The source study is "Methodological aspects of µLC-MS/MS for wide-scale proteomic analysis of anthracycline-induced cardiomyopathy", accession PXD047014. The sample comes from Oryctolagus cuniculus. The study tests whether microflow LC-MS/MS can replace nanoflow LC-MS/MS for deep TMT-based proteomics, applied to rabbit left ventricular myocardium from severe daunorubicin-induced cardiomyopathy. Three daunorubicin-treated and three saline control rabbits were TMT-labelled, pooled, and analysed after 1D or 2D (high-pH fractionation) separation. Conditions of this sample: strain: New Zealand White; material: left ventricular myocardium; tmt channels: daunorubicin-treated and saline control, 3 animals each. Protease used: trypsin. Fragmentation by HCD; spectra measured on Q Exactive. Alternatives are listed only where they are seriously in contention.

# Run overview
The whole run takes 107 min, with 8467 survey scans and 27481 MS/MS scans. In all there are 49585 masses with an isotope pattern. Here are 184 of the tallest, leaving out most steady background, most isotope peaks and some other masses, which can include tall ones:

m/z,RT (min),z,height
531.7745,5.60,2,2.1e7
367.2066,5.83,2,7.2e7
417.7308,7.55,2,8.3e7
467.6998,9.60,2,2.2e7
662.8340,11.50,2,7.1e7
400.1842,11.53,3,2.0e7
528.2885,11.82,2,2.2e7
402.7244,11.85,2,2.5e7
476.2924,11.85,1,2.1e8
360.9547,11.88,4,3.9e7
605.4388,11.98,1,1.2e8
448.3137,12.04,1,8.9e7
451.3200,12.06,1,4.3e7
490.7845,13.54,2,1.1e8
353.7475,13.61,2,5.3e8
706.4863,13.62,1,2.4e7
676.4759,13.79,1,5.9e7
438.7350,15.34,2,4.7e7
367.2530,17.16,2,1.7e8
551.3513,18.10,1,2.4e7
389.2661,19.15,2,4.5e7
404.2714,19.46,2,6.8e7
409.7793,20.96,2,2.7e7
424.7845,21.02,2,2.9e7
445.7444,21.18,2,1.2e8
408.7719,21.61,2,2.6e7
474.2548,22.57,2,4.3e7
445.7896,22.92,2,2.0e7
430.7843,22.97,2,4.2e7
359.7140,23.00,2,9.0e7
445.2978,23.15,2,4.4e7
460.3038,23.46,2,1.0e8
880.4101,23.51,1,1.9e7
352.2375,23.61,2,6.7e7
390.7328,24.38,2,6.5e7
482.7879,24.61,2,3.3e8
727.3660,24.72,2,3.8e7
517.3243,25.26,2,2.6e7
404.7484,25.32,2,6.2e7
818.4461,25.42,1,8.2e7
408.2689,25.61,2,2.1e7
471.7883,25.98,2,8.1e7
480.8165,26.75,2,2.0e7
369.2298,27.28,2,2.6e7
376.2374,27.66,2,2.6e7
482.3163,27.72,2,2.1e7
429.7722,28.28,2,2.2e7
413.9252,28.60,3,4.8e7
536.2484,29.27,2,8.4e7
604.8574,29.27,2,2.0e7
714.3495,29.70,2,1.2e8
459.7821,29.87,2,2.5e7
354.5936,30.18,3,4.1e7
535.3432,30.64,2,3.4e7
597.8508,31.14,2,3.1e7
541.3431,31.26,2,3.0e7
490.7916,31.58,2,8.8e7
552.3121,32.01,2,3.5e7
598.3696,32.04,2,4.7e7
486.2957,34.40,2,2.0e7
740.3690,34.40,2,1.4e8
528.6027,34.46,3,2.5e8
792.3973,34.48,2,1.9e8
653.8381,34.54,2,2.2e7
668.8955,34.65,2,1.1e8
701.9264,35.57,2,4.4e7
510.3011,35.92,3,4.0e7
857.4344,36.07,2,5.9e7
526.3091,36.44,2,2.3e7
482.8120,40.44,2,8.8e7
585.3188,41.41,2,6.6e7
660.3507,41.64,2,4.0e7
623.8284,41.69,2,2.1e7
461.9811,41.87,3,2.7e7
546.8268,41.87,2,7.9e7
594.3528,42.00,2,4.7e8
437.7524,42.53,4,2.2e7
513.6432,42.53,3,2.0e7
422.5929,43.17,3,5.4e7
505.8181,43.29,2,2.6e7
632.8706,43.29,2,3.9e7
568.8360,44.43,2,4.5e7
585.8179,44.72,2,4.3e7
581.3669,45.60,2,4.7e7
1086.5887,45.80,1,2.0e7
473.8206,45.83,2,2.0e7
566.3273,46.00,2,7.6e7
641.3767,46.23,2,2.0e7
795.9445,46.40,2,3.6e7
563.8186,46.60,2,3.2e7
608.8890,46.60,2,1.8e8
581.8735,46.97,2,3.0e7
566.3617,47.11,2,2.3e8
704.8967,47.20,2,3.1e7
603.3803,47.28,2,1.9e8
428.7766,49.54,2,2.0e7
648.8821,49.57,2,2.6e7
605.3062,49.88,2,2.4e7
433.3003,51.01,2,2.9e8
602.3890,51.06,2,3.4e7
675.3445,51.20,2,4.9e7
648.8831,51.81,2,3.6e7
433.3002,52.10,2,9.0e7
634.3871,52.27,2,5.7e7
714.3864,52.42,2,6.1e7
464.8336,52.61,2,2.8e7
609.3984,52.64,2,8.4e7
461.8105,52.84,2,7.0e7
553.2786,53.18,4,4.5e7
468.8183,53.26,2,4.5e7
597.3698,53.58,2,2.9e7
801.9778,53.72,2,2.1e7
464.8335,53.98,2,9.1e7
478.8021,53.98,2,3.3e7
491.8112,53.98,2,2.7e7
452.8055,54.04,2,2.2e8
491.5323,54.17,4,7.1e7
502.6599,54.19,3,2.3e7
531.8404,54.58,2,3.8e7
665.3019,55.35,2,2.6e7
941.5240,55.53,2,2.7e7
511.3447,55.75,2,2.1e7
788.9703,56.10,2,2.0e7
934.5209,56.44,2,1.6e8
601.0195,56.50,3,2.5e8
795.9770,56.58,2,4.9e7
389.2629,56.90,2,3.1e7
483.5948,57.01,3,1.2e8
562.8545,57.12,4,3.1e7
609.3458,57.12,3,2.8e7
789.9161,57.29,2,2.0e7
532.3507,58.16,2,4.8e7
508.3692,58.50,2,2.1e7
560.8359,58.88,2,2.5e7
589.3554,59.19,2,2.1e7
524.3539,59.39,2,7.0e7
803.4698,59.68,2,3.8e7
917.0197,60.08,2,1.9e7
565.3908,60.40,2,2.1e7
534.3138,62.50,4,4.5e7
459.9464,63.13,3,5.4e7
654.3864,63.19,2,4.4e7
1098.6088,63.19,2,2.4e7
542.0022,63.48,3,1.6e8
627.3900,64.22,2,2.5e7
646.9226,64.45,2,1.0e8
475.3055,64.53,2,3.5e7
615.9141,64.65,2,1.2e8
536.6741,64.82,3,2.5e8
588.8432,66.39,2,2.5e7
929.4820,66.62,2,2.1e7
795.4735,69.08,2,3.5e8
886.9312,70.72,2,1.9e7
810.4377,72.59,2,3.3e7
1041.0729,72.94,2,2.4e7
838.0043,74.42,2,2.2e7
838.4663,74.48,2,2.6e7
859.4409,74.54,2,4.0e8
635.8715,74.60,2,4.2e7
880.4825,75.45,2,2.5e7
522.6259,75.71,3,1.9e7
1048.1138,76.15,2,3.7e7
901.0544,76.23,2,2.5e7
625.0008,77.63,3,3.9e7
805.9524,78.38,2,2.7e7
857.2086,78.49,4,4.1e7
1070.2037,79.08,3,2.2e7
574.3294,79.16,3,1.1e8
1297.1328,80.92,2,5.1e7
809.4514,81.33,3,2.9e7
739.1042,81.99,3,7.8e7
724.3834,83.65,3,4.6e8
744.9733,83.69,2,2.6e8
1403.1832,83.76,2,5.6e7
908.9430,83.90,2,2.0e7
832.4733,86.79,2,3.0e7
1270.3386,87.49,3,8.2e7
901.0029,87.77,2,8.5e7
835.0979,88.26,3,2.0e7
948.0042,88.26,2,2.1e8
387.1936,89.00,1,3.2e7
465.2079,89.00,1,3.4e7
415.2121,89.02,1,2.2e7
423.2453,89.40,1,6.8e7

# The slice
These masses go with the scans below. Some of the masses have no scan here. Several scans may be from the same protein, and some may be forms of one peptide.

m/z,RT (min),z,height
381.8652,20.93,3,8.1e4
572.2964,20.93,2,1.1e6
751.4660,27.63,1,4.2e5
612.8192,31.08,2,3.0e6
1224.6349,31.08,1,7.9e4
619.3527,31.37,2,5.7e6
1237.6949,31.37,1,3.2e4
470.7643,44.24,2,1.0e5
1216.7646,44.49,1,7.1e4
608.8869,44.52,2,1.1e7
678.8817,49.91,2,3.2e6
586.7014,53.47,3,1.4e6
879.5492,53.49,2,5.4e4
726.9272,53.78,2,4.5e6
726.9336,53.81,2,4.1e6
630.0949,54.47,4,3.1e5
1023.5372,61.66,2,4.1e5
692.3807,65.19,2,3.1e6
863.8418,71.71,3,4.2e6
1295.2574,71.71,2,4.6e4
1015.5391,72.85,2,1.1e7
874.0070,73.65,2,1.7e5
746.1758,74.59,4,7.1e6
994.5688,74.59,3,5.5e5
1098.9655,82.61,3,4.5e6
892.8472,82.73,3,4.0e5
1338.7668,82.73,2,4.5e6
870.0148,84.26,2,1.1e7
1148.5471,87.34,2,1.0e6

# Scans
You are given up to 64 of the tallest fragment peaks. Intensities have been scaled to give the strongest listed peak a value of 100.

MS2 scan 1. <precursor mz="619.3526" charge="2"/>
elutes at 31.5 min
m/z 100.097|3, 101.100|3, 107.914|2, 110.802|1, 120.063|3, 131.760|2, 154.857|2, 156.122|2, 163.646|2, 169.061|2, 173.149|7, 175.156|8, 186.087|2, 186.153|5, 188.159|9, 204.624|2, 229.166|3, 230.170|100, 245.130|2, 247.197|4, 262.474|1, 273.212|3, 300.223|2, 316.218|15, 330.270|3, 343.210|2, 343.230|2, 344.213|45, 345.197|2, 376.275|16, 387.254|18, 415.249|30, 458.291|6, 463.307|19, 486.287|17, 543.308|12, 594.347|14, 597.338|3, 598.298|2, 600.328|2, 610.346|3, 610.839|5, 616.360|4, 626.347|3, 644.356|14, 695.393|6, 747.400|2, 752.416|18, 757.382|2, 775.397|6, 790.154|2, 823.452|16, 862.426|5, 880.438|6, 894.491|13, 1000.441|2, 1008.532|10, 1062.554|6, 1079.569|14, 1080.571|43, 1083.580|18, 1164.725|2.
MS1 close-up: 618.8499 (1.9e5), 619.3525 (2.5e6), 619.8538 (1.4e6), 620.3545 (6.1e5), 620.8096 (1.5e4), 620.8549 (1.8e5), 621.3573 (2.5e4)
Assignments:
| m/z | ion |
|---|---|
| 230.17 | whole tag |
| 316.22 | a1 |
| 344.21 | b1 |
| 376.28 | y1 |
| 387.25 | a2 |
| 415.25 | b2 |
| 458.29 | a3 |
| 463.31 | y2 |
| 486.29 | b3 |
| 543.31 | b4 |
| 594.35 | y3 |
| 610.35 | prec-H2O(2+) |
| 610.84 | prec-NH3(2+) |
| 616.36 | a5 |
| 626.35 | b5-H2O |
| 644.36 | b5 |
| 695.39 | y4 |
| 747.40 | a6 |
| 752.42 | y5 |
| 757.38 | b6-H2O |
| 775.40 | b6 |
| 823.45 | y6 |
| 862.43 | b7 |
| 894.49 | y7 |
Best match: (tmt)-NAAGTMSK(tmt)
Conf.: high
Source protein: Titin (Q28733)

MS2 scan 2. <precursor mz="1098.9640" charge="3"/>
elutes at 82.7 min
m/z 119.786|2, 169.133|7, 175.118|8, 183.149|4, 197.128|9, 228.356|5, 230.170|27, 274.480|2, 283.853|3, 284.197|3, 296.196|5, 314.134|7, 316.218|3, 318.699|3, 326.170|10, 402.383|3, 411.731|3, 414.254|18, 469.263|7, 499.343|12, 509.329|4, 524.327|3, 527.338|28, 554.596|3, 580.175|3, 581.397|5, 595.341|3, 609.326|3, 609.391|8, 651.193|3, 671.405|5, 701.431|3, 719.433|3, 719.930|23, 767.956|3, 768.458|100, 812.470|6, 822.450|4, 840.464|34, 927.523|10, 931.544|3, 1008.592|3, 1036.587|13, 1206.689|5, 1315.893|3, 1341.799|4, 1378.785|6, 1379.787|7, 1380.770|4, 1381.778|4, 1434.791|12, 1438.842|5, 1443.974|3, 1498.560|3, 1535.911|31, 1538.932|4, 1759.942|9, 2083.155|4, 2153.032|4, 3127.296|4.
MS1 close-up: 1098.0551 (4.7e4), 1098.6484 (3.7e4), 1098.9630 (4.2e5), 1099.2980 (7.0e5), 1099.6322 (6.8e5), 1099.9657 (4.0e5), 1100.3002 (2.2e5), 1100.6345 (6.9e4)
Assignments:
| m/z | ion |
|---|---|
| 169.13 | internal PV-CO |
| 175.12 | y1 |
| 197.13 | internal PV |
| 230.17 | whole tag |
| 284.20 | internal VAL |
| 296.20 | internal PVV |
| 314.13 | internal PSE |
| 326.17 | internal EPV |
| 414.25 | b2 |
| 499.34 | a3 |
| 509.33 | b3-H2O |
| 527.34 | b3 |
| 595.34 | internal PVVALD |
| 609.33 | internal PSEPVV |
| 609.39 | internal PPGK(tmt) |
| 671.41 | y10(2+) |
| 701.43 | y6 |
| 719.93 | y11(2+) |
| 768.46 | y12(2+) |
| 812.47 | a6 |
| 822.45 | b6-H2O |
| 840.46 | b6 |
| 927.52 | y8 |
| 1008.59 | a8 |
| 1036.59 | b8 |
| 1206.69 | b10 |
| 1341.80 | y10 |
| 1434.79 | b12 |
| 1438.84 | y11 |
| 1535.91 | y12 |
Best match: (tmt)-PSLPSEPVVALDPIDPPGK(tmt)PEVINVTR
Conf.: fairly high
Source protein: Titin (Q28733)

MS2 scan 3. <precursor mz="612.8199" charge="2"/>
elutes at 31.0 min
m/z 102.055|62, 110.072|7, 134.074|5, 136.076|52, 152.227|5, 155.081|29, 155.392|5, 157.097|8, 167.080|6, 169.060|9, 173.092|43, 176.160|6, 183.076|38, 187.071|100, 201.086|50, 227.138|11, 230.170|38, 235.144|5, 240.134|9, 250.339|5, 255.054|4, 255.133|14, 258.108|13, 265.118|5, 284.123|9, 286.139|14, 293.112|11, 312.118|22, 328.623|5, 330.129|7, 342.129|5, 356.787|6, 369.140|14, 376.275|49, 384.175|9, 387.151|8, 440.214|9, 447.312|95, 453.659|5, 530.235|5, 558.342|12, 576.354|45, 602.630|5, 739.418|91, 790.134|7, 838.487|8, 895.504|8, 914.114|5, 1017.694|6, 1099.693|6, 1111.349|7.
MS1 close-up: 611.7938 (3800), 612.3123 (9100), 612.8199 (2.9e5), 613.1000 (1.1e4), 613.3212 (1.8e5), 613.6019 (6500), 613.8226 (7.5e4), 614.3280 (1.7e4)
Assignments:
| m/z | ion |
|---|---|
| 102.06 | a1 |
| 136.08 | imm. Y |
| 157.10 | internal GV |
| 169.06 | internal EG-H2O |
| 173.09 | a2 |
| 183.08 | b2-H2O |
| 187.07 | internal EG |
| 201.09 | b2 |
| 230.17 | whole tag |
| 258.11 | internal AEG |
| 265.12 | internal YE-CO |
| 286.14 | internal EGV |
| 293.11 | internal YE |
| 312.12 | b3-H2O |
| 330.13 | b3 |
| 369.14 | b4-H2O |
| 376.28 | y1 |
| 387.15 | b4 |
| 447.31 | y2 |
| 558.34 | y3-H2O |
| 576.35 | y3 |
| 739.42 | y4 |
| 838.49 | y5 |
| 895.50 | y6 |
Best match: EAEGVYEAK(tmt)
Conf.: high
Source protein: Titin (Q28733)

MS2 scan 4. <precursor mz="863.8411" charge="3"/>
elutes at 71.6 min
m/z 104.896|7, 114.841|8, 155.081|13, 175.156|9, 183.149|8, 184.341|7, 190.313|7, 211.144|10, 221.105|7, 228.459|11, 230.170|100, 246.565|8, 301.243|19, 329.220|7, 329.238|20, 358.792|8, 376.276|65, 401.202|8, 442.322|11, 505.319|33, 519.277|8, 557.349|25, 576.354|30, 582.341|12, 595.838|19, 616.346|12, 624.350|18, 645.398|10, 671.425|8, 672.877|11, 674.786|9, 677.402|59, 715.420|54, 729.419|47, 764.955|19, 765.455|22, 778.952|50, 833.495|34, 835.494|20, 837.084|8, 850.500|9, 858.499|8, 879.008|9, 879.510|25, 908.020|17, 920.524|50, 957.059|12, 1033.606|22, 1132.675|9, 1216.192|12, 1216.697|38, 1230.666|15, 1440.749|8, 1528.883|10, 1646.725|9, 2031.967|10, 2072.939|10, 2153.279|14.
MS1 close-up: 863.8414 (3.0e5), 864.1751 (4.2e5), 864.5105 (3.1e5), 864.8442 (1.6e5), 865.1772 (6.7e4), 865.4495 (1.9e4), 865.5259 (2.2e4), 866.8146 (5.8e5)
Assignments:
| m/z | ion |
|---|---|
| 155.08 | internal PG |
| 183.15 | internal PI-CO |
| 211.14 | internal PI |
| 230.17 | whole tag |
| 301.24 | a1 |
| 329.24 | b1 |
| 376.28 | y1 |
| 401.20 | internal VTAE |
| 442.32 | b2 |
| 505.32 | y2 |
| 557.35 | b3 |
| 576.35 | y3 |
| 595.84 | b9(2+) |
| 624.35 | b10(2+) |
| 672.88 | b11(2+) |
| 677.40 | y4 |
| 729.42 | b12(2+) |
| 778.95 | b13(2+) |
| 833.50 | y6 |
| 835.49 | b14(2+) |
| 850.50 | b6-NH3 |
| 879.01 | b15(2+) |
| 920.52 | y7 |
| 957.06 | b17(2+) |
| 1033.61 | y8 |
| 1132.68 | y9 |
| 1230.67 | b10-NH3 |
| 1528.88 | y13 |
Best match: (tmt)-VLDRPGPPEGPIVISGVTAEK(tmt)
Conf.: high
Source protein: Titin (Q28733)

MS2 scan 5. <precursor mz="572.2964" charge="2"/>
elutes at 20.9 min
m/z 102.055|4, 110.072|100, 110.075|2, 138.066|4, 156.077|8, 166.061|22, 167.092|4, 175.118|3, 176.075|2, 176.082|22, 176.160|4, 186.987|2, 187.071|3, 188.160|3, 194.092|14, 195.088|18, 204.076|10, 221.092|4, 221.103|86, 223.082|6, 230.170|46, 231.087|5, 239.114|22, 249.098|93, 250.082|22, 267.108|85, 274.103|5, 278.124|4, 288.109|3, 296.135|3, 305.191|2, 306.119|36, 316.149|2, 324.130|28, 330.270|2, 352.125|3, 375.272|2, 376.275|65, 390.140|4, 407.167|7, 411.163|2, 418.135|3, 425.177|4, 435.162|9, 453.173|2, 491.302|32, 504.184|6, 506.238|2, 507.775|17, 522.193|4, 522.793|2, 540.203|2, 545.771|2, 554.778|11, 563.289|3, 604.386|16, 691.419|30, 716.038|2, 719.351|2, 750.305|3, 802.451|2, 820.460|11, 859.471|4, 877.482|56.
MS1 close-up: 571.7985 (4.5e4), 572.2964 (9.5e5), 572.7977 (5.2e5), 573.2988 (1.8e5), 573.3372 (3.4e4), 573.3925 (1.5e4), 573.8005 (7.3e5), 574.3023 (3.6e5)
Assignments:
| m/z | ion |
|---|---|
| 102.06 | a1 |
| 110.07 | imm. H |
| 167.09 | internal HG-CO |
| 187.07 | internal GE |
| 195.09 | internal HG |
| 230.17 | whole tag |
| 239.11 | a2 |
| 249.10 | b2-H2O |
| 267.11 | b2 |
| 274.10 | internal GES |
| 296.14 | a3 |
| 306.12 | b3-H2O |
| 316.15 | internal SLD |
| 324.13 | b3 |
| 376.28 | y1 |
| 411.16 | internal HGES |
| 425.18 | a4 |
| 435.16 | b4-H2O |
| 453.17 | b4 |
| 491.30 | y2 |
| 507.78 | y7(2+) |
| 522.19 | b5-H2O |
| 540.20 | b5 |
| 563.29 | prec-H2O(2+) |
| 604.39 | y3 |
| 691.42 | y4 |
| 750.31 | b7-H2O |
| 802.45 | y5-H2O |
| 820.46 | y5 |
| 859.47 | y6-H2O |
| 877.48 | y6 |
Best match: EHGESLDK(tmt)
Conf.: high
Source protein: Titin (Q28733)

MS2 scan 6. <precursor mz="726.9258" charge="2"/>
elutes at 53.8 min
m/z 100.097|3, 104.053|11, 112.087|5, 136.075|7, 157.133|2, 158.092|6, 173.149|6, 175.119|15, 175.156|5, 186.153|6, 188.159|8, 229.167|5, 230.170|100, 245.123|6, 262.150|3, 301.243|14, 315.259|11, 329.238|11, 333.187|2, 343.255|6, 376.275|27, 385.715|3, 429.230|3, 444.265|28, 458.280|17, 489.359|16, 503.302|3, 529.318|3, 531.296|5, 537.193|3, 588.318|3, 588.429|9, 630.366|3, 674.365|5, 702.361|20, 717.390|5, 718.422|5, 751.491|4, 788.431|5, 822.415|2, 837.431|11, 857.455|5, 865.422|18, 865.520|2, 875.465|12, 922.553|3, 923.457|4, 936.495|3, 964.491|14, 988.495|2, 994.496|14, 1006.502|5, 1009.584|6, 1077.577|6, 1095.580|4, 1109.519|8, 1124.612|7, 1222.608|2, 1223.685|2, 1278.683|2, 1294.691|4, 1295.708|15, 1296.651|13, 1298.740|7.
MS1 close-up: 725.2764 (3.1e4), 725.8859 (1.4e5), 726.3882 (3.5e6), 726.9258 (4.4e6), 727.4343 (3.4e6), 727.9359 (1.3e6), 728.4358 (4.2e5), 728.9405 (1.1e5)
Assignments:
| m/z | ion |
|---|---|
| 136.08 | imm. Y |
| 230.17 | whole tag |
| 301.24 | a1 |
| 329.24 | b1 |
| 376.28 | y1 |
| 444.27 | b2 |
| 489.36 | y2 |
| 503.30 | a3 |
| 531.30 | b3 |
| 588.32 | b4 |
| 588.43 | y3 |
| 674.37 | a5 |
| 702.36 | b5 |
| 751.49 | y4 |
| 837.43 | a6 |
| 865.42 | b6 |
| 922.55 | y6 |
| 936.50 | a7 |
| 964.49 | b7 |
| 1009.58 | y7 |
| 1077.58 | b8 |
| 1124.61 | y8 |
Best match: (tmt)-VDSGNYVLK(tmt)
Conf.: high
Source protein: Titin (Q28733)
Likely also present: (tmt)-IDATSASMLASR (2+, m/z 726.39): y1 175.12, y2 262.15, y3 333.19, b2 458.28, b3 529.32, b4 630.37, b6 788.43, y8 822.42, b7 875.47, y9 923.46, y10 994.50, b8 1006.50, y11 1109.52

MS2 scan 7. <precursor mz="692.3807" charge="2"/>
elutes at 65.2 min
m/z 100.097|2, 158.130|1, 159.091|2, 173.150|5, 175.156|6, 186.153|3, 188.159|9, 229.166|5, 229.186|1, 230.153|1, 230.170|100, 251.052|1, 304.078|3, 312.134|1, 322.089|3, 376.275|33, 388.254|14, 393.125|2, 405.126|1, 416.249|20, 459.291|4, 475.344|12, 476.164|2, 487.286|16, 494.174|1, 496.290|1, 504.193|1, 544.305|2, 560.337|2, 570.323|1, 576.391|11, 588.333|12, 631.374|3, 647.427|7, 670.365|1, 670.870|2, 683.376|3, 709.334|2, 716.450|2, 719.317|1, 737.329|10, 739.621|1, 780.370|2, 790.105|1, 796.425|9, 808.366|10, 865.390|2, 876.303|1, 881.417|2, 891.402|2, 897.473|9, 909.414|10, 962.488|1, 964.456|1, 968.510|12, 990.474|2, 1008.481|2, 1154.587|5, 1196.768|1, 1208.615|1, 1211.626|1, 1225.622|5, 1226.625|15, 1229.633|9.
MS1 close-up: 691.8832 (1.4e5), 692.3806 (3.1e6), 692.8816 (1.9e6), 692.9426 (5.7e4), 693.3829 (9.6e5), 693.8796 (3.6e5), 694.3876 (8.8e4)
Assignments:
| m/z | ion |
|---|---|
| 159.09 | imm. W |
| 230.17 | whole tag |
| 251.05 | internal TC(mmts) |
| 304.08 | internal ATC(mmts)-H2O |
| 322.09 | internal ATC(mmts) |
| 376.28 | y1 |
| 388.25 | a1 |
| 393.13 | internal ATC(mmts)A |
| 416.25 | b1 |
| 459.29 | a2 |
| 475.34 | y2 |
| 487.29 | b2 |
| 560.34 | a3 |
| 570.32 | b3-H2O |
| 576.39 | y3 |
| 588.33 | b3 |
| 647.43 | y4 |
| 683.38 | prec-H2O(2+) |
| 709.33 | a4 |
| 719.32 | b4-H2O |
| 737.33 | b4 |
| 780.37 | a5 |
| 796.43 | y5 |
| 808.37 | b5 |
| 881.42 | a6 |
| 891.40 | b6-H2O |
| 897.47 | y6 |
| 909.41 | b6 |
| 968.51 | y7 |
| 990.47 | b7-H2O |
| 1008.48 | b7 |
Best match: (tmt)-WATC(mmts)ATVK(tmt)
Conf.: high
Source protein: Titin (Q28733)

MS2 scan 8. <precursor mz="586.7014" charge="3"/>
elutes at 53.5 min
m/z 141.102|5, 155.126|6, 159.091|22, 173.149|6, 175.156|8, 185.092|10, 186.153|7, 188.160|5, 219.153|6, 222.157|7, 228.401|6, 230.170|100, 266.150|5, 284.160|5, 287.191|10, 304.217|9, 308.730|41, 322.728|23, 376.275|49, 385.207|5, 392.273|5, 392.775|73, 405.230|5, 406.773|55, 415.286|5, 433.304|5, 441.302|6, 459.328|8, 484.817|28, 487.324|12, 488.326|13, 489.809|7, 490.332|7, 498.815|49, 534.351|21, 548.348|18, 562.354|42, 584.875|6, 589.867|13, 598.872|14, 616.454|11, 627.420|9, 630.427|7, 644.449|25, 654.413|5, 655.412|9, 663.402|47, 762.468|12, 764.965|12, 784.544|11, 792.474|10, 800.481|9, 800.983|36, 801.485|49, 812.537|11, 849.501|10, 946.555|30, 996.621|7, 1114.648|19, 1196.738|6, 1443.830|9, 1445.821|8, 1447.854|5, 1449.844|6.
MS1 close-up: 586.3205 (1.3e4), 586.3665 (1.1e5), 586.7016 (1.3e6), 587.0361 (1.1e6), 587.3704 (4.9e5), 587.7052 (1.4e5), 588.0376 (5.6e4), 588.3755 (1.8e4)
Assignments:
| m/z | ion |
|---|---|
| 159.09 | imm. W |
| 185.09 | internal PS |
| 230.17 | whole tag |
| 266.15 | internal PAP |
| 284.16 | internal PSV |
| 287.19 | b1 |
| 322.73 | b2(2+) |
| 376.28 | y1 |
| 385.21 | internal PSVT |
| 406.77 | b4(2+) |
| 489.81 | b6-H2O(2+) |
| 498.82 | b6(2+) |
| 548.35 | b7(2+) |
| 562.35 | y2 |
| 589.87 | b8-H2O(2+) |
| 598.87 | b8(2+) |
| 616.45 | a2 |
| 627.42 | b2-NH3 |
| 644.45 | b2 |
| 663.40 | y3 |
| 762.47 | y4 |
| 784.54 | a4 |
| 812.54 | b4 |
| 849.50 | y5 |
| 946.56 | y6 |
| 996.62 | b6 |
| 1114.65 | y8 |
| 1196.74 | b8 |
Best match: (tmt)-GK(tmt)PAPSVTWK(tmt)
Conf.: high
Source protein: Titin (Q28733)

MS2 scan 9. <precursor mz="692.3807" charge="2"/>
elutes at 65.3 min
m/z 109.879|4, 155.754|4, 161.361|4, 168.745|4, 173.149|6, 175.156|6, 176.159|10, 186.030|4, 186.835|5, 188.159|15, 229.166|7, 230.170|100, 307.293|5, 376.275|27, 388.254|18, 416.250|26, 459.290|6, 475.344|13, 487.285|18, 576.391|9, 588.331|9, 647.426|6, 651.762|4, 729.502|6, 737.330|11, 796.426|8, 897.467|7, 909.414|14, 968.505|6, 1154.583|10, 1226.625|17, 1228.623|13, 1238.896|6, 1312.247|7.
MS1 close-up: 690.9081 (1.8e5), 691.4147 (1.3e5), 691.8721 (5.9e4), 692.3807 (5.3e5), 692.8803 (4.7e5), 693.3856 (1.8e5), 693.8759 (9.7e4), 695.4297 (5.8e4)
Same precursor as scan 7 and at about the same time. Recurring here: scan 7's b6, y1, y2, y3, y4, y5, y6 and y7.
Assignments:
| m/z | ion |
|---|---|
| 230.17 | whole tag |
| 376.28 | y1 |
| 388.25 | a1 |
| 416.25 | b1 |
| 459.29 | a2 |
| 475.34 | y2 |
| 487.29 | b2 |
| 576.39 | y3 |
| 588.33 | b3 |
| 647.43 | y4 |
| 737.33 | b4 |
| 796.43 | y5 |
| 897.47 | y6 |
| 909.41 | b6 |
| 968.51 | y7 |
Best match: (tmt)-WATC(mmts)ATVK(tmt)
Conf.: high
Source protein: Titin (Q28733)

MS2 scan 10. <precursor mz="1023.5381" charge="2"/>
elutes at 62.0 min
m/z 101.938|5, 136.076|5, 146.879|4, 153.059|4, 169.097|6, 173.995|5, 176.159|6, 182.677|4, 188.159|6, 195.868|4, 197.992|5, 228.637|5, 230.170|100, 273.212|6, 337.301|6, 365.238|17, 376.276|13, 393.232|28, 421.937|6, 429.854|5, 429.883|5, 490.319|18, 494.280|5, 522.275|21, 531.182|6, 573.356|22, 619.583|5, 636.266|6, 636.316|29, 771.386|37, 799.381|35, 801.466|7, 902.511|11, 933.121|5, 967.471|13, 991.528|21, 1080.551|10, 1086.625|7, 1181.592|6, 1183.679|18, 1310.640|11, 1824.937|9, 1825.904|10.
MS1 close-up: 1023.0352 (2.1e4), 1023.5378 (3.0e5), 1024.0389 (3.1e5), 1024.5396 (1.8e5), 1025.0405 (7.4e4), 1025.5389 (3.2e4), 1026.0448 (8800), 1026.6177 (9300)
Assignments:
| m/z | ion |
|---|---|
| 136.08 | imm. Y |
| 230.17 | whole tag |
| 365.24 | a1 |
| 376.28 | y1 |
| 393.23 | b1 |
| 490.32 | y2 |
| 494.28 | a2 |
| 522.28 | b2 |
| 573.36 | y3-CH4SO |
| 636.32 | b4 |
| 771.39 | a5 |
| 799.38 | b5 |
| 801.47 | y5-CH4SO |
| 902.51 | y6-CH4SO |
| 967.47 | b7 |
| 991.53 | prec-CH4SO(2+) |
| 1080.55 | b8 |
| 1086.63 | y8-CH4SO |
| 1181.59 | b9 |
| 1183.68 | y9-CH4SO |
| 1310.64 | b10 |
Best match: (tmt)-YEGGYPALTEVM(ox)NK(tmt)
Conf.: high
Source protein: Nipsnap homolog 2 (NIPSNAP2, G1SG31)

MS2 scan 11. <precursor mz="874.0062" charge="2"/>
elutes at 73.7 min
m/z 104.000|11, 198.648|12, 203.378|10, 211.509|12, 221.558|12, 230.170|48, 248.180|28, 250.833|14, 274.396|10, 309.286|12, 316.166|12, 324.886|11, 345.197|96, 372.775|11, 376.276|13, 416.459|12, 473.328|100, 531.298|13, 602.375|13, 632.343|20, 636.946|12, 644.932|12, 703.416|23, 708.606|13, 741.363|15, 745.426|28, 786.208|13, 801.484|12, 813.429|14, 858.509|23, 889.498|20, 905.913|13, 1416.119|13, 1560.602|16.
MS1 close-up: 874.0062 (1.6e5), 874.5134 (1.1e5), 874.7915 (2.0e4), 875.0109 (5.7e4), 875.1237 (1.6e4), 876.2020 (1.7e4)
Assignments:
| m/z | ion |
|---|---|
| 230.17 | whole tag |
| 345.20 | b1 |
| 376.28 | y1 |
| 473.33 | y2 |
| 531.30 | b3 |
| 602.38 | y3 |
| 632.34 | b4 |
| 703.42 | y4 |
| 745.43 | b5 |
| 858.51 | b6 |
| 889.50 | y5 |
Best match: (tmt)-N(deam)SVTLIWTEPK(tmt)
Conf.: high
Source protein: Titin (Q28733)

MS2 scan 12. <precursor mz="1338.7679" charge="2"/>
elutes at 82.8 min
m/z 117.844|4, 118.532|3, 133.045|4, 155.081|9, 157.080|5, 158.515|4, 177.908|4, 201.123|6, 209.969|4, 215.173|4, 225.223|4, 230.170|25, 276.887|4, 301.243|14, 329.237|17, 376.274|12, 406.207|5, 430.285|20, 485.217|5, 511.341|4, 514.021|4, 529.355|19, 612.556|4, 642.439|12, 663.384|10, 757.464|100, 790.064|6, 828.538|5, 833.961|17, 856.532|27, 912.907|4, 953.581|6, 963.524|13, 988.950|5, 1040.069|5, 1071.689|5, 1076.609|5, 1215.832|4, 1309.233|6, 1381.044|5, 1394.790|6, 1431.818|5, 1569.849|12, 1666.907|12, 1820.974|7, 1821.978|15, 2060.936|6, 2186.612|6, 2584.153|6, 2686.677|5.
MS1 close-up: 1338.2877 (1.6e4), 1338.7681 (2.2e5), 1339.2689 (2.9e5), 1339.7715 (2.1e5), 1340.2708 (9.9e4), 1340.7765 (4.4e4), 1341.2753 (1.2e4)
Assignments:
| m/z | ion |
|---|---|
| 155.08 | internal PG |
| 201.12 | internal TV |
| 230.17 | whole tag |
| 301.24 | a1 |
| 329.24 | b1 |
| 376.27 | y1 |
| 406.21 | internal PGPPG |
| 430.29 | b2 |
| 511.34 | b3-H2O |
| 529.36 | b3 |
| 642.44 | b4 |
| 663.38 | y4 |
| 757.46 | b5 |
| 828.54 | a6 |
| 833.96 | y14(2+) |
| 856.53 | b6 |
| 953.58 | b7 |
| 963.52 | y7 |
| 1076.61 | y8 |
| 1569.85 | y13 |
| 1666.91 | y14 |
| 1820.97 | y16 |
Best match: (tmt)-VTVLDVPGPPGPIEISNVSAEK(tmt)
Conf.: high
Source protein: Titin (Q28733)

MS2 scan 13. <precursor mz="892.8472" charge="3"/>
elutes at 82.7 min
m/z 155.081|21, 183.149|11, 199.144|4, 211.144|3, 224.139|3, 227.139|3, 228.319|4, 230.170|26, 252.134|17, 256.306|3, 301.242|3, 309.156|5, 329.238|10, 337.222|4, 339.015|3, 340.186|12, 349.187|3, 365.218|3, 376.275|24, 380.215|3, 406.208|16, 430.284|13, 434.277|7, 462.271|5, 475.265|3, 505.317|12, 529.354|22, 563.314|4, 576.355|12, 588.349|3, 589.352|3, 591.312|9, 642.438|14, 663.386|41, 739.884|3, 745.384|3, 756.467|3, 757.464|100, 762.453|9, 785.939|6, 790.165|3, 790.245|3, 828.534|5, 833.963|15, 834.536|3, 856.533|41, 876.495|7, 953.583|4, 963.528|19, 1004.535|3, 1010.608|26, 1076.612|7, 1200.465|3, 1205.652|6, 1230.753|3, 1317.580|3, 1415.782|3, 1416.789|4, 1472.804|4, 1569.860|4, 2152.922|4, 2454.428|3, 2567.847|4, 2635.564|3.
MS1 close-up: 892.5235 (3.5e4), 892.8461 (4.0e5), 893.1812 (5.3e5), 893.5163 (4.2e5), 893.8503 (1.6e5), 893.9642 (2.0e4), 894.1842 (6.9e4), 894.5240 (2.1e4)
The same neutral mass as scan 12, at another charge and at about the same time. Shared peaks include scan 12's b6, b7, y1, y4, y7, y8, y13 and y14(2+).
Assignments:
| m/z | ion |
|---|---|
| 155.08 | internal PG |
| 183.15 | internal PI-CO |
| 211.14 | internal PI |
| 230.17 | whole tag |
| 252.13 | internal PGP |
| 301.24 | a1 |
| 309.16 | internal GPPG |
| 329.24 | b1 |
| 340.19 | internal PIE |
| 349.19 | internal PGPP |
| 365.22 | internal PGPI |
| 376.28 | y1 |
| 406.21 | internal PGPPG |
| 430.28 | b2 |
| 462.27 | internal PPGPI |
| 505.32 | y2 |
| 529.35 | b3 |
| 576.36 | y3 |
| 591.31 | internal PPGPIE |
| 642.44 | b4 |
| 663.39 | y4 |
| 757.46 | b5 |
| 762.45 | y5 |
| 828.53 | a6 |
| 833.96 | y14(2+) |
| 856.53 | b6 |
| 876.50 | y6 |
| 953.58 | b7 |
| 963.53 | y7 |
| 1010.61 | b8 |
| 1076.61 | y8 |
| 1205.65 | y9 |
| 1415.78 | y11 |
| 1416.79 | y11 iso1 |
| 1472.80 | y12 |
| 1569.86 | y13 |
Best match: (tmt)-VTVLDVPGPPGPIEISNVSAEK(tmt)
Conf.: high
Source protein: Titin (Q28733)

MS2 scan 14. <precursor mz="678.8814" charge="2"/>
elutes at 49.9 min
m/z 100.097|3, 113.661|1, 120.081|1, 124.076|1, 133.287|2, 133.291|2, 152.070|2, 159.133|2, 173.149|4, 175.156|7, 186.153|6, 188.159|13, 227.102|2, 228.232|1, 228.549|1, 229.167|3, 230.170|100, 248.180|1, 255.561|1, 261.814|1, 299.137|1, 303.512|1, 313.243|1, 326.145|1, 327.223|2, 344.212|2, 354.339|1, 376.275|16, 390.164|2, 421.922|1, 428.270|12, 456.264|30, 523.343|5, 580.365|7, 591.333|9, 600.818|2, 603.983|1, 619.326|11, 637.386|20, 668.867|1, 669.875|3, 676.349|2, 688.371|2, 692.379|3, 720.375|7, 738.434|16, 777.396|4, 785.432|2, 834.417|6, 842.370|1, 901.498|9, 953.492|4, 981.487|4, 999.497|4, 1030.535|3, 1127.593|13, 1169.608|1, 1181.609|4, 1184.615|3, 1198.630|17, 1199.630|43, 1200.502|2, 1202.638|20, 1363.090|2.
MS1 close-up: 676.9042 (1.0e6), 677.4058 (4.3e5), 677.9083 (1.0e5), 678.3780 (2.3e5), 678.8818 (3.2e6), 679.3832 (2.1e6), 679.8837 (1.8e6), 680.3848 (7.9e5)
Assignments:
| m/z | ion |
|---|---|
| 120.08 | imm. F |
| 230.17 | whole tag |
| 327.22 | b1 |
| 376.28 | y1 |
| 428.27 | a2 |
| 456.26 | b2 |
| 523.34 | y2 |
| 580.37 | y3 |
| 591.33 | a3 |
| 619.33 | b3 |
| 637.39 | y4 |
| 669.88 | prec-H2O(2+) |
| 692.38 | a4 |
| 720.38 | b4 |
| 738.43 | y5 |
| 777.40 | b5 |
| 834.42 | b6 |
| 901.50 | y6 |
| 953.49 | a7 |
| 981.49 | b7 |
| 1030.54 | y7 |
Best match: (tmt)-PEYTGGFK(tmt)
Conf.: high
Source protein: Titin (Q28733)

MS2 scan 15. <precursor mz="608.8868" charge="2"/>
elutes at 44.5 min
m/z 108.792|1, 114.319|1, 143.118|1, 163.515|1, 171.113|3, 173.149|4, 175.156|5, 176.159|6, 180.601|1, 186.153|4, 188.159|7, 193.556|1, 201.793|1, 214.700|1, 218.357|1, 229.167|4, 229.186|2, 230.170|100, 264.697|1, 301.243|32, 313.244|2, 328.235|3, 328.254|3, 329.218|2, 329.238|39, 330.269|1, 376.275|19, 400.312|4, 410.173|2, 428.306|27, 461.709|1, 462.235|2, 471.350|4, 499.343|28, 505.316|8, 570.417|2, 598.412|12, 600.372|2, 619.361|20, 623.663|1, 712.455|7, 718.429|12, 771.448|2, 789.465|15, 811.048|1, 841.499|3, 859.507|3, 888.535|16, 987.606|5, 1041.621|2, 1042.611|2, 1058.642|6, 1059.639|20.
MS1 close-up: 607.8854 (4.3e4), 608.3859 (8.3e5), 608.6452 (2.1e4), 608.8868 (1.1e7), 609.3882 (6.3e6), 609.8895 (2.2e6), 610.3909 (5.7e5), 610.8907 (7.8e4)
Assignments:
| m/z | ion |
|---|---|
| 143.12 | internal VA-CO |
| 171.11 | internal VA |
| 230.17 | whole tag |
| 301.24 | a1 |
| 329.24 | b1 |
| 376.28 | y1 |
| 400.31 | a2 |
| 428.31 | b2 |
| 471.35 | a3 |
| 499.34 | b3 |
| 505.32 | y2 |
| 570.42 | a4 |
| 598.41 | b4 |
| 600.37 | prec-NH3(2+) |
| 619.36 | y3 |
| 712.46 | b5 |
| 718.43 | y4 |
| 771.45 | y5-H2O |
| 789.47 | y5 |
| 841.50 | b6 |
| 888.54 | y6 |
Best match: (tmt)-VVAVNEK(tmt)
Conf.: high
Source protein: Titin (Q28733)

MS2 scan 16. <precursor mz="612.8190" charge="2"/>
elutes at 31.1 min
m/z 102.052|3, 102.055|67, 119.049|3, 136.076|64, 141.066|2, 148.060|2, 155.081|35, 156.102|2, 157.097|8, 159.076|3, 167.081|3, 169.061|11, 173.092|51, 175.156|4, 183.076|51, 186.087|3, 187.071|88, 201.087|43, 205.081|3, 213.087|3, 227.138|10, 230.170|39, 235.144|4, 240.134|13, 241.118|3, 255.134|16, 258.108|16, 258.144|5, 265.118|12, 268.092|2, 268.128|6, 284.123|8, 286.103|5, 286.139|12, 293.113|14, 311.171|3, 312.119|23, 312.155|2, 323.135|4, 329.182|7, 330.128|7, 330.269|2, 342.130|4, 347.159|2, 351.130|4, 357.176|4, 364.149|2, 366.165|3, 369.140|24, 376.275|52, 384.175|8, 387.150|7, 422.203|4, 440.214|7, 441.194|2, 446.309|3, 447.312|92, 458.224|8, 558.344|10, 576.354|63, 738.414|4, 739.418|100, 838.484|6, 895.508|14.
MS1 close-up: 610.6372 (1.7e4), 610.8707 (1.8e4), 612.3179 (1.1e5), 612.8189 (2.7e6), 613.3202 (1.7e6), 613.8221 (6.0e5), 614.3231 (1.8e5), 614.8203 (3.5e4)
The same precursor as scan 3 and at about the same time. The peaks in common include that scan's b3, b4, y1, y2, y3, y4, y5 and y6.
Assignments:
| m/z | ion |
|---|---|
| 102.06 | a1 |
| 136.08 | imm. Y |
| 157.10 | internal GV |
| 159.08 | internal EG-CO |
| 169.06 | internal EG-H2O |
| 173.09 | a2 |
| 183.08 | b2-H2O |
| 187.07 | internal EG |
| 201.09 | b2 |
| 230.17 | whole tag |
| 258.11 | internal AEG |
| 265.12 | internal YE-CO |
| 268.13 | internal EGV-H2O |
| 286.14 | internal EGV |
| 293.11 | internal YE |
| 312.12 | b3-H2O |
| 330.13 | b3 |
| 357.18 | internal AEGV |
| 364.15 | internal YEA |
| 369.14 | b4-H2O |
| 376.28 | y1 |
| 387.15 | b4 |
| 447.31 | y2 |
| 558.34 | y3-H2O |
| 576.35 | y3 |
| 739.42 | y4 |
| 838.48 | y5 |
| 895.51 | y6 |
Best match: EAEGVYEAK(tmt)
Conf.: high
Source protein: Titin (Q28733)

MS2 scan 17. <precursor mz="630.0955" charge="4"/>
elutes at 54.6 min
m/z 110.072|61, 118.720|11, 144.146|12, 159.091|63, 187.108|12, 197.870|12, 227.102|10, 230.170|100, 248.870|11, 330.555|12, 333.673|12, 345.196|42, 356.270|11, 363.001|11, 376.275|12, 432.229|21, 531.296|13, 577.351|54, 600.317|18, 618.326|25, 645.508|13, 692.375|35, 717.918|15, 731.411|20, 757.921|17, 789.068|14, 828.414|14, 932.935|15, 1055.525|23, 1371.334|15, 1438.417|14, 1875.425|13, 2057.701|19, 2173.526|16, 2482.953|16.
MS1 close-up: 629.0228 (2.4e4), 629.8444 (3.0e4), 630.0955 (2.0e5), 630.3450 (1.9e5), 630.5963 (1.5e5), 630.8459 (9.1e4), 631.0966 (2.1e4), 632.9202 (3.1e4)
Assignments:
| m/z | ion |
|---|---|
| 110.07 | imm. H |
| 159.09 | imm. W |
| 187.11 | internal SV |
| 227.10 | internal PE |
| 230.17 | whole tag |
| 345.20 | b1 |
| 376.28 | y1 |
| 432.23 | b2 |
| 531.30 | b3 |
| 577.35 | y4 |
| 600.32 | b4-H2O |
| 618.33 | b4 |
| 692.38 | y5 |
| 731.41 | b5 |
| 1055.53 | y8 |
Best match: (tmt)-N(deam)SVSLSWTK(tmt)PEHDGGSK(tmt)
Conf.: high
Source protein: Titin (Q28733)

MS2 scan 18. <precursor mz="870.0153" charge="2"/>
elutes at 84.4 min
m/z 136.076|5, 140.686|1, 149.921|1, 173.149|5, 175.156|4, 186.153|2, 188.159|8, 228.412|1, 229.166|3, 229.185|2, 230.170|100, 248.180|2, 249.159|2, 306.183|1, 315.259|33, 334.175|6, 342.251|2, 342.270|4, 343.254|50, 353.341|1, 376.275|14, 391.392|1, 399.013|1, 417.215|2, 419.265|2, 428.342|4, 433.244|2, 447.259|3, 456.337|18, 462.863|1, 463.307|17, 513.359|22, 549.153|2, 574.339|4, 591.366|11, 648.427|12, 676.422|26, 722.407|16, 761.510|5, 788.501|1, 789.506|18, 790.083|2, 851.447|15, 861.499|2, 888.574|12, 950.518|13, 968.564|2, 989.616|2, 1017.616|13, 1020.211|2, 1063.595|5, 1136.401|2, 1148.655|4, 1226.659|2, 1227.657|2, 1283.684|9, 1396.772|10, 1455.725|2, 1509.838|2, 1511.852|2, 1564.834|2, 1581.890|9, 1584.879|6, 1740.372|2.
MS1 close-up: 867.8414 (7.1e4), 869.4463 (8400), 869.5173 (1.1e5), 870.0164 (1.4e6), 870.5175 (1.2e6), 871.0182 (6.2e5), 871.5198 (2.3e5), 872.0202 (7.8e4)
Assignments:
| m/z | ion |
|---|---|
| 136.08 | imm. Y |
| 230.17 | whole tag |
| 315.26 | a1 |
| 334.18 | internal LGY |
| 343.25 | b1 |
| 376.28 | y1 |
| 428.34 | a2 |
| 433.24 | internal GYIV |
| 447.26 | internal LGYI |
| 456.34 | b2 |
| 463.31 | y2 |
| 513.36 | b3 |
| 574.34 | y3-NH3 |
| 591.37 | y3 |
| 648.43 | a4 |
| 676.42 | b4 |
| 722.41 | y4 |
| 761.51 | a5 |
| 789.51 | b5 |
| 851.45 | y5 |
| 861.50 | prec-NH3(2+) |
| 888.57 | b6 |
| 950.52 | y6 |
| 989.62 | a7 |
| 1017.62 | b7 |
| 1063.60 | y7 |
| 1148.66 | b8 |
| 1226.66 | y8 |
| 1227.66 | y8 iso1 |
| 1283.68 | y9 |
| 1396.77 | y10 |
Best match: (tmt)-ILGYIVEMQSK(tmt)
Conf.: high
Source protein: Titin (Q28733)

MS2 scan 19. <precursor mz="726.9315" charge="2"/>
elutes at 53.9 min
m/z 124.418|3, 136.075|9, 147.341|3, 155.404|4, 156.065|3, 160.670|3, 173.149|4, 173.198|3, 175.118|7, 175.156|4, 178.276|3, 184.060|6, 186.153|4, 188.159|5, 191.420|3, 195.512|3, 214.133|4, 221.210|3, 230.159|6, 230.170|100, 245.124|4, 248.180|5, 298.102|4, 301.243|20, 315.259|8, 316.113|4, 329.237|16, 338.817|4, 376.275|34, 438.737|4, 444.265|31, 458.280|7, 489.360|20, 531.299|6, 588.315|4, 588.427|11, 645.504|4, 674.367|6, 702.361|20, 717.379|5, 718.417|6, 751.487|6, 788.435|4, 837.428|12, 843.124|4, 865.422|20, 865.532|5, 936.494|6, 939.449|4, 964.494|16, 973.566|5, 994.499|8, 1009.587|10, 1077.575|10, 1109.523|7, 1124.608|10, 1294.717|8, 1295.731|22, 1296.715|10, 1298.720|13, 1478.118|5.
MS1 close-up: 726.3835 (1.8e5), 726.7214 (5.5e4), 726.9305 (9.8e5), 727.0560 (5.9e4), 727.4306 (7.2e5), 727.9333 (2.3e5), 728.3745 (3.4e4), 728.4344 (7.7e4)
The same precursor as scan 6 and at about the same time. Shared peaks include scan 6's b7, b8, y1, y2, y3, y4, y7 and y8.
Assignments:
| m/z | ion |
|---|---|
| 136.08 | imm. Y |
| 230.17 | whole tag |
| 301.24 | a1 |
| 329.24 | b1 |
| 376.28 | y1 |
| 444.27 | b2 |
| 489.36 | y2 |
| 531.30 | b3 |
| 588.32 | b4 |
| 588.43 | y3 |
| 674.37 | a5 |
| 702.36 | b5 |
| 718.42 | prec-NH3(2+) |
| 751.49 | y4 |
| 837.43 | a6 |
| 865.42 | b6 |
| 865.53 | y5 |
| 936.49 | a7 |
| 964.49 | b7 |
| 1009.59 | y7 |
| 1077.58 | b8 |
| 1124.61 | y8 |
Best match: (tmt)-VDSGNYVLK(tmt)
Conf.: fairly high
Source protein: Titin (Q28733)

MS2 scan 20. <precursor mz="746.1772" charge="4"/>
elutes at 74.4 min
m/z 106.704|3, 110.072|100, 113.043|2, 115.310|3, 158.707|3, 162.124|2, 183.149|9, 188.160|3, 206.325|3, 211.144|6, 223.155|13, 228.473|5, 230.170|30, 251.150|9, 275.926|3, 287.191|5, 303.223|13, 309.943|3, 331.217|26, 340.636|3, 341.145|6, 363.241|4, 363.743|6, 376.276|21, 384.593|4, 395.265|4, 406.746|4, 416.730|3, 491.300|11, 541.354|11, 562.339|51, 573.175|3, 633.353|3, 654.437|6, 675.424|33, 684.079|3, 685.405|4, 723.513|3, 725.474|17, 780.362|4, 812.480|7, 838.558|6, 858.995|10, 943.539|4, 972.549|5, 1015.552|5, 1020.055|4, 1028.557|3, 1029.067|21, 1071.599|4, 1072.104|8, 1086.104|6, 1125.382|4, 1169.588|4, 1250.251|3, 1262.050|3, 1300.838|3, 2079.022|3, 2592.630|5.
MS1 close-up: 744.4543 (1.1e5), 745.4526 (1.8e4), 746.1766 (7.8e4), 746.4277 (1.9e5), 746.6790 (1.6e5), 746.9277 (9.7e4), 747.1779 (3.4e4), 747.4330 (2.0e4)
Assignments:
| m/z | ion |
|---|---|
| 110.07 | imm. H |
| 183.15 | internal PI-CO |
| 211.14 | internal PI |
| 223.16 | internal LH-CO |
| 230.17 | whole tag |
| 251.15 | internal LH |
| 303.22 | a1 |
| 331.22 | b1 |
| 341.15 | internal PEN |
| 376.28 | y1 |
| 395.27 | internal PILA |
| 406.75 | y5(2+) |
| 491.30 | y2 |
| 541.35 | b3 |
| 562.34 | y3 |
| 633.35 | y9(2+) |
| 654.44 | b4 |
| 675.42 | y4 |
| 725.47 | b5 |
| 812.48 | y5 |
| 838.56 | b6 |
| 859.00 | b14(2+) |
| 1015.55 | y16(2+) |
| 1020.06 | b17-H2O(2+) |
| 1029.07 | b17(2+) |
Best match: (tmt)-TPILAINPIDRPGEPENLHIADK(tmt)
Conf.: high
Source protein: Titin (Q28733)

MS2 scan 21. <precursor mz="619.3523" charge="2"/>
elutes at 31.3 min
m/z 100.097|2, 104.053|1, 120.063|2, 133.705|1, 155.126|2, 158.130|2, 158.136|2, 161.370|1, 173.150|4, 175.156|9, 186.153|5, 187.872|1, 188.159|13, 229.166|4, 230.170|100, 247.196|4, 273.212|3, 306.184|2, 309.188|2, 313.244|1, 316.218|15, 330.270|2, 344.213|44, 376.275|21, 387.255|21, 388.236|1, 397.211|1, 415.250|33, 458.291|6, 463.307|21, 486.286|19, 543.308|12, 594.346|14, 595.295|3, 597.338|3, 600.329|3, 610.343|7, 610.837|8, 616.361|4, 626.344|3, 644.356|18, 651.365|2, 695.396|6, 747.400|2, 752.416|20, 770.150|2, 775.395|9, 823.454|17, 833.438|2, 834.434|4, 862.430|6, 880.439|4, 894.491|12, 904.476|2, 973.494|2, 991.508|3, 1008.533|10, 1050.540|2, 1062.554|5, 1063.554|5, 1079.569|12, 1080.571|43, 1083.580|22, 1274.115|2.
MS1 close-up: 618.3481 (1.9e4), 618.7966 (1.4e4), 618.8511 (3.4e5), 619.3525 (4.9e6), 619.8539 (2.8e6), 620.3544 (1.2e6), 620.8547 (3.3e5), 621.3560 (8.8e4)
Same precursor as scan 1 and at about the same time. The peaks in common include that scan's b7, y1, y2, y3, y4, y5, y6 and y7.
Assignments:
| m/z | ion |
|---|---|
| 104.05 | imm. M |
| 230.17 | whole tag |
| 316.22 | a1 |
| 344.21 | b1 |
| 376.28 | y1 |
| 387.26 | a2 |
| 415.25 | b2 |
| 458.29 | a3 |
| 463.31 | y2 |
| 486.29 | b3 |
| 543.31 | b4 |
| 594.35 | y3 |
| 610.34 | prec-H2O(2+) |
| 610.84 | prec-NH3(2+) |
| 616.36 | a5 |
| 626.34 | b5-H2O |
| 644.36 | b5 |
| 695.40 | y4 |
| 747.40 | a6 |
| 752.42 | y5 |
| 775.40 | b6 |
| 823.45 | y6 |
| 834.43 | a7 |
| 862.43 | b7 |
| 894.49 | y7 |
Best match: (tmt)-NAAGTMSK(tmt)
Conf.: high
Source protein: Titin (Q28733)

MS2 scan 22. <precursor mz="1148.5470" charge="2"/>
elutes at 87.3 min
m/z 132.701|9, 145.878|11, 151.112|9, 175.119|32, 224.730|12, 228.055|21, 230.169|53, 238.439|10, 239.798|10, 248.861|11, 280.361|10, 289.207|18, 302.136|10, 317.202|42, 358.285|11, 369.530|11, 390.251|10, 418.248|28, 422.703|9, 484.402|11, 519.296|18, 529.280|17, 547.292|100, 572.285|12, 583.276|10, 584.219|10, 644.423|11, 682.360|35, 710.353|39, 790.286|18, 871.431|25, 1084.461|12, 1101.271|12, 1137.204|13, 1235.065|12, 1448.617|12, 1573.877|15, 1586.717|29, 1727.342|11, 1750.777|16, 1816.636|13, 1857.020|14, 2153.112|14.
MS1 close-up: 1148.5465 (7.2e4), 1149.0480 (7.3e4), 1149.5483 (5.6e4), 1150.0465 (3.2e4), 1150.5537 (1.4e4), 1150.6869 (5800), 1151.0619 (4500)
Assignments:
| m/z | ion |
|---|---|
| 175.12 | y1 |
| 230.17 | whole tag |
| 289.21 | a1 |
| 317.20 | b1 |
| 390.25 | a2 |
| 418.25 | b2 |
| 519.30 | a3 |
| 529.28 | b3-H2O |
| 547.29 | b3 |
| 572.29 | y4 |
| 682.36 | a4 |
| 710.35 | b4 |
| 871.43 | y7 |
| 1084.46 | b8 |
| 1586.72 | y14 |
Best match: (tmt)-STEYPC(mmts)AGLVEGLEYSFR
Conf.: fairly high
Source protein: Titin (Q28733)

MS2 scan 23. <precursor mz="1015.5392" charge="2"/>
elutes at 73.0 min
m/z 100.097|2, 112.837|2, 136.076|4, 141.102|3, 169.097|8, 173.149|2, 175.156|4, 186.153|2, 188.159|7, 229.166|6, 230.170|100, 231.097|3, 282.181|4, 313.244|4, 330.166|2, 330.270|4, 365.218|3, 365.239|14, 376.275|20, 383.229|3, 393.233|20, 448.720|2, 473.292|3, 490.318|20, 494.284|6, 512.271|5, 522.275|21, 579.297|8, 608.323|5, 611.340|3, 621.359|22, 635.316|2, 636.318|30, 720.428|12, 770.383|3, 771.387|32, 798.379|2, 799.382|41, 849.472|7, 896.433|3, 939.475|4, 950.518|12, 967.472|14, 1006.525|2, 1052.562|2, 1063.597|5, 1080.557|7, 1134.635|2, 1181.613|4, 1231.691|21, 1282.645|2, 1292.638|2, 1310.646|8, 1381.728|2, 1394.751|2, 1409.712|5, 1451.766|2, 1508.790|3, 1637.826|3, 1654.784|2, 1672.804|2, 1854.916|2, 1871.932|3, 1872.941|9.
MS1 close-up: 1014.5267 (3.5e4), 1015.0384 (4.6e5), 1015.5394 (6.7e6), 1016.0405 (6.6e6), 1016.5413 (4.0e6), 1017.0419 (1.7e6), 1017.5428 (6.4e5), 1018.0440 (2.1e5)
Compared with scan 10, the neutral mass is about 16.00 Da lighter. The peaks in common include that scan's b4, b5, b7, b8, b9, b10, y1 and y2.
Assignments:
| m/z | ion |
|---|---|
| 136.08 | imm. Y |
| 141.10 | internal PA-CO |
| 169.10 | internal PA |
| 230.17 | whole tag |
| 231.10 | internal TE |
| 282.18 | internal PAL |
| 330.17 | internal TEV |
| 365.24 | a1 |
| 376.28 | y1 |
| 383.23 | internal PALT |
| 393.23 | b1 |
| 473.29 | y2-NH3 |
| 490.32 | y2 |
| 494.28 | a2 |
| 512.27 | internal PALTE |
| 522.28 | b2 |
| 579.30 | b3 |
| 608.32 | a4 |
| 611.34 | internal PALTEV |
| 621.36 | y3 |
| 636.32 | b4 |
| 720.43 | y4 |
| 771.39 | a5 |
| 799.38 | b5 |
| 849.47 | y5 |
| 896.43 | b6 |
| 939.48 | a7 |
| 950.52 | y6 |
| 967.47 | b7 |
| 1006.53 | prec-H2O(2+) |
| 1052.56 | a8 |
| 1063.60 | y7 |
| 1080.56 | b8 |
| 1134.64 | y8 |
| 1181.61 | b9 |
| 1231.69 | y9 |
| 1282.65 | a10 |
| 1292.64 | b10-H2O |
| 1310.65 | b10 |
| 1394.75 | y10 |
| 1409.71 | b11 |
| 1451.77 | y11 |
| 1508.79 | y12 |
| 1637.83 | y13 |
| 1654.78 | b13 |
Best match: (tmt)-YEGGYPALTEVMNK(tmt)
Conf.: high
Source protein: Nipsnap homolog 2 (NIPSNAP2, G1SG31)

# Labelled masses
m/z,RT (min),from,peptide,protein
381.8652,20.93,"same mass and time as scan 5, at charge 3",EHGESLDK(tmt),Titin (Q28733)
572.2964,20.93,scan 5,EHGESLDK(tmt),Titin (Q28733)
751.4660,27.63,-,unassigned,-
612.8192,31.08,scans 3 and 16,EAEGVYEAK(tmt),Titin (Q28733)
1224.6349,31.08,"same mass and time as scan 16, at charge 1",EAEGVYEAK(tmt),Titin (Q28733)
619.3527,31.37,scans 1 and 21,(tmt)-NAAGTMSK(tmt),Titin (Q28733)
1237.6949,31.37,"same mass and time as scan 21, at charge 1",(tmt)-NAAGTMSK(tmt),Titin (Q28733)
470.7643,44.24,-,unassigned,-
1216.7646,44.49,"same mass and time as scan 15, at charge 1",(tmt)-VVAVNEK(tmt),Titin (Q28733)
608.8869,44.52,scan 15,(tmt)-VVAVNEK(tmt),Titin (Q28733)
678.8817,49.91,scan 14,(tmt)-PEYTGGFK(tmt),Titin (Q28733)
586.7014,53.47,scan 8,(tmt)-GK(tmt)PAPSVTWK(tmt),Titin (Q28733)
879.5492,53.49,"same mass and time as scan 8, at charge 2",(tmt)-GK(tmt)PAPSVTWK(tmt),Titin (Q28733)
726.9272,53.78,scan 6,(tmt)-VDSGNYVLK(tmt),Titin (Q28733)
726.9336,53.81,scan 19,(tmt)-VDSGNYVLK(tmt),Titin (Q28733)
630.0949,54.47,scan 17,(tmt)-N(deam)SVSLSWTK(tmt)PEHDGGSK(tmt),Titin (Q28733)
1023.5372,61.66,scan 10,(tmt)-YEGGYPALTEVM(ox)NK(tmt),NIPSNAP2
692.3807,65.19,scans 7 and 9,(tmt)-WATC(mmts)ATVK(tmt),Titin (Q28733)
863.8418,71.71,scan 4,(tmt)-VLDRPGPPEGPIVISGVTAEK(tmt),Titin (Q28733)
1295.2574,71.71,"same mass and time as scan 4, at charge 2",(tmt)-VLDRPGPPEGPIVISGVTAEK(tmt),Titin (Q28733)
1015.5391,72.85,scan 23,(tmt)-YEGGYPALTEVMNK(tmt),NIPSNAP2
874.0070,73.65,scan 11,(tmt)-N(deam)SVTLIWTEPK(tmt),Titin (Q28733)
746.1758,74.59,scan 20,(tmt)-TPILAINPIDRPGEPENLHIADK(tmt),Titin (Q28733)
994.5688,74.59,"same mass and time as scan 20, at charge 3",(tmt)-TPILAINPIDRPGEPENLHIADK(tmt),Titin (Q28733)
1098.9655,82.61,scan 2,(tmt)-PSLPSEPVVALDPIDPPGK(tmt)PEVINVTR,Titin (Q28733)
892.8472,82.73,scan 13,(tmt)-VTVLDVPGPPGPIEISNVSAEK(tmt),Titin (Q28733)
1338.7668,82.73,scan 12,(tmt)-VTVLDVPGPPGPIEISNVSAEK(tmt),Titin (Q28733)
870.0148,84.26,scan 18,(tmt)-ILGYIVEMQSK(tmt),Titin (Q28733)
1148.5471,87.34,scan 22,(tmt)-STEYPC(mmts)AGLVEGLEYSFR,Titin (Q28733)

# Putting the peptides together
- Scans 1, 2, 3, 4, 5, 6, 7, 8, 9, 11, 12, 13, 14, 15, 16, 17, 18, 19, 20, 21 and 22: 16 peptides of Titin (Q28733). These scans cover residues 22-44, 818-826, 1080-1097, 1940-1949, 2193-2230, 2399-2420, 3312-3319, 3829-3836, 4012-4022, 4027-4034, 4541-4549, 4565-4585, 5077-5093, 5135-5141 and 5531-5538 of its 6875 residues.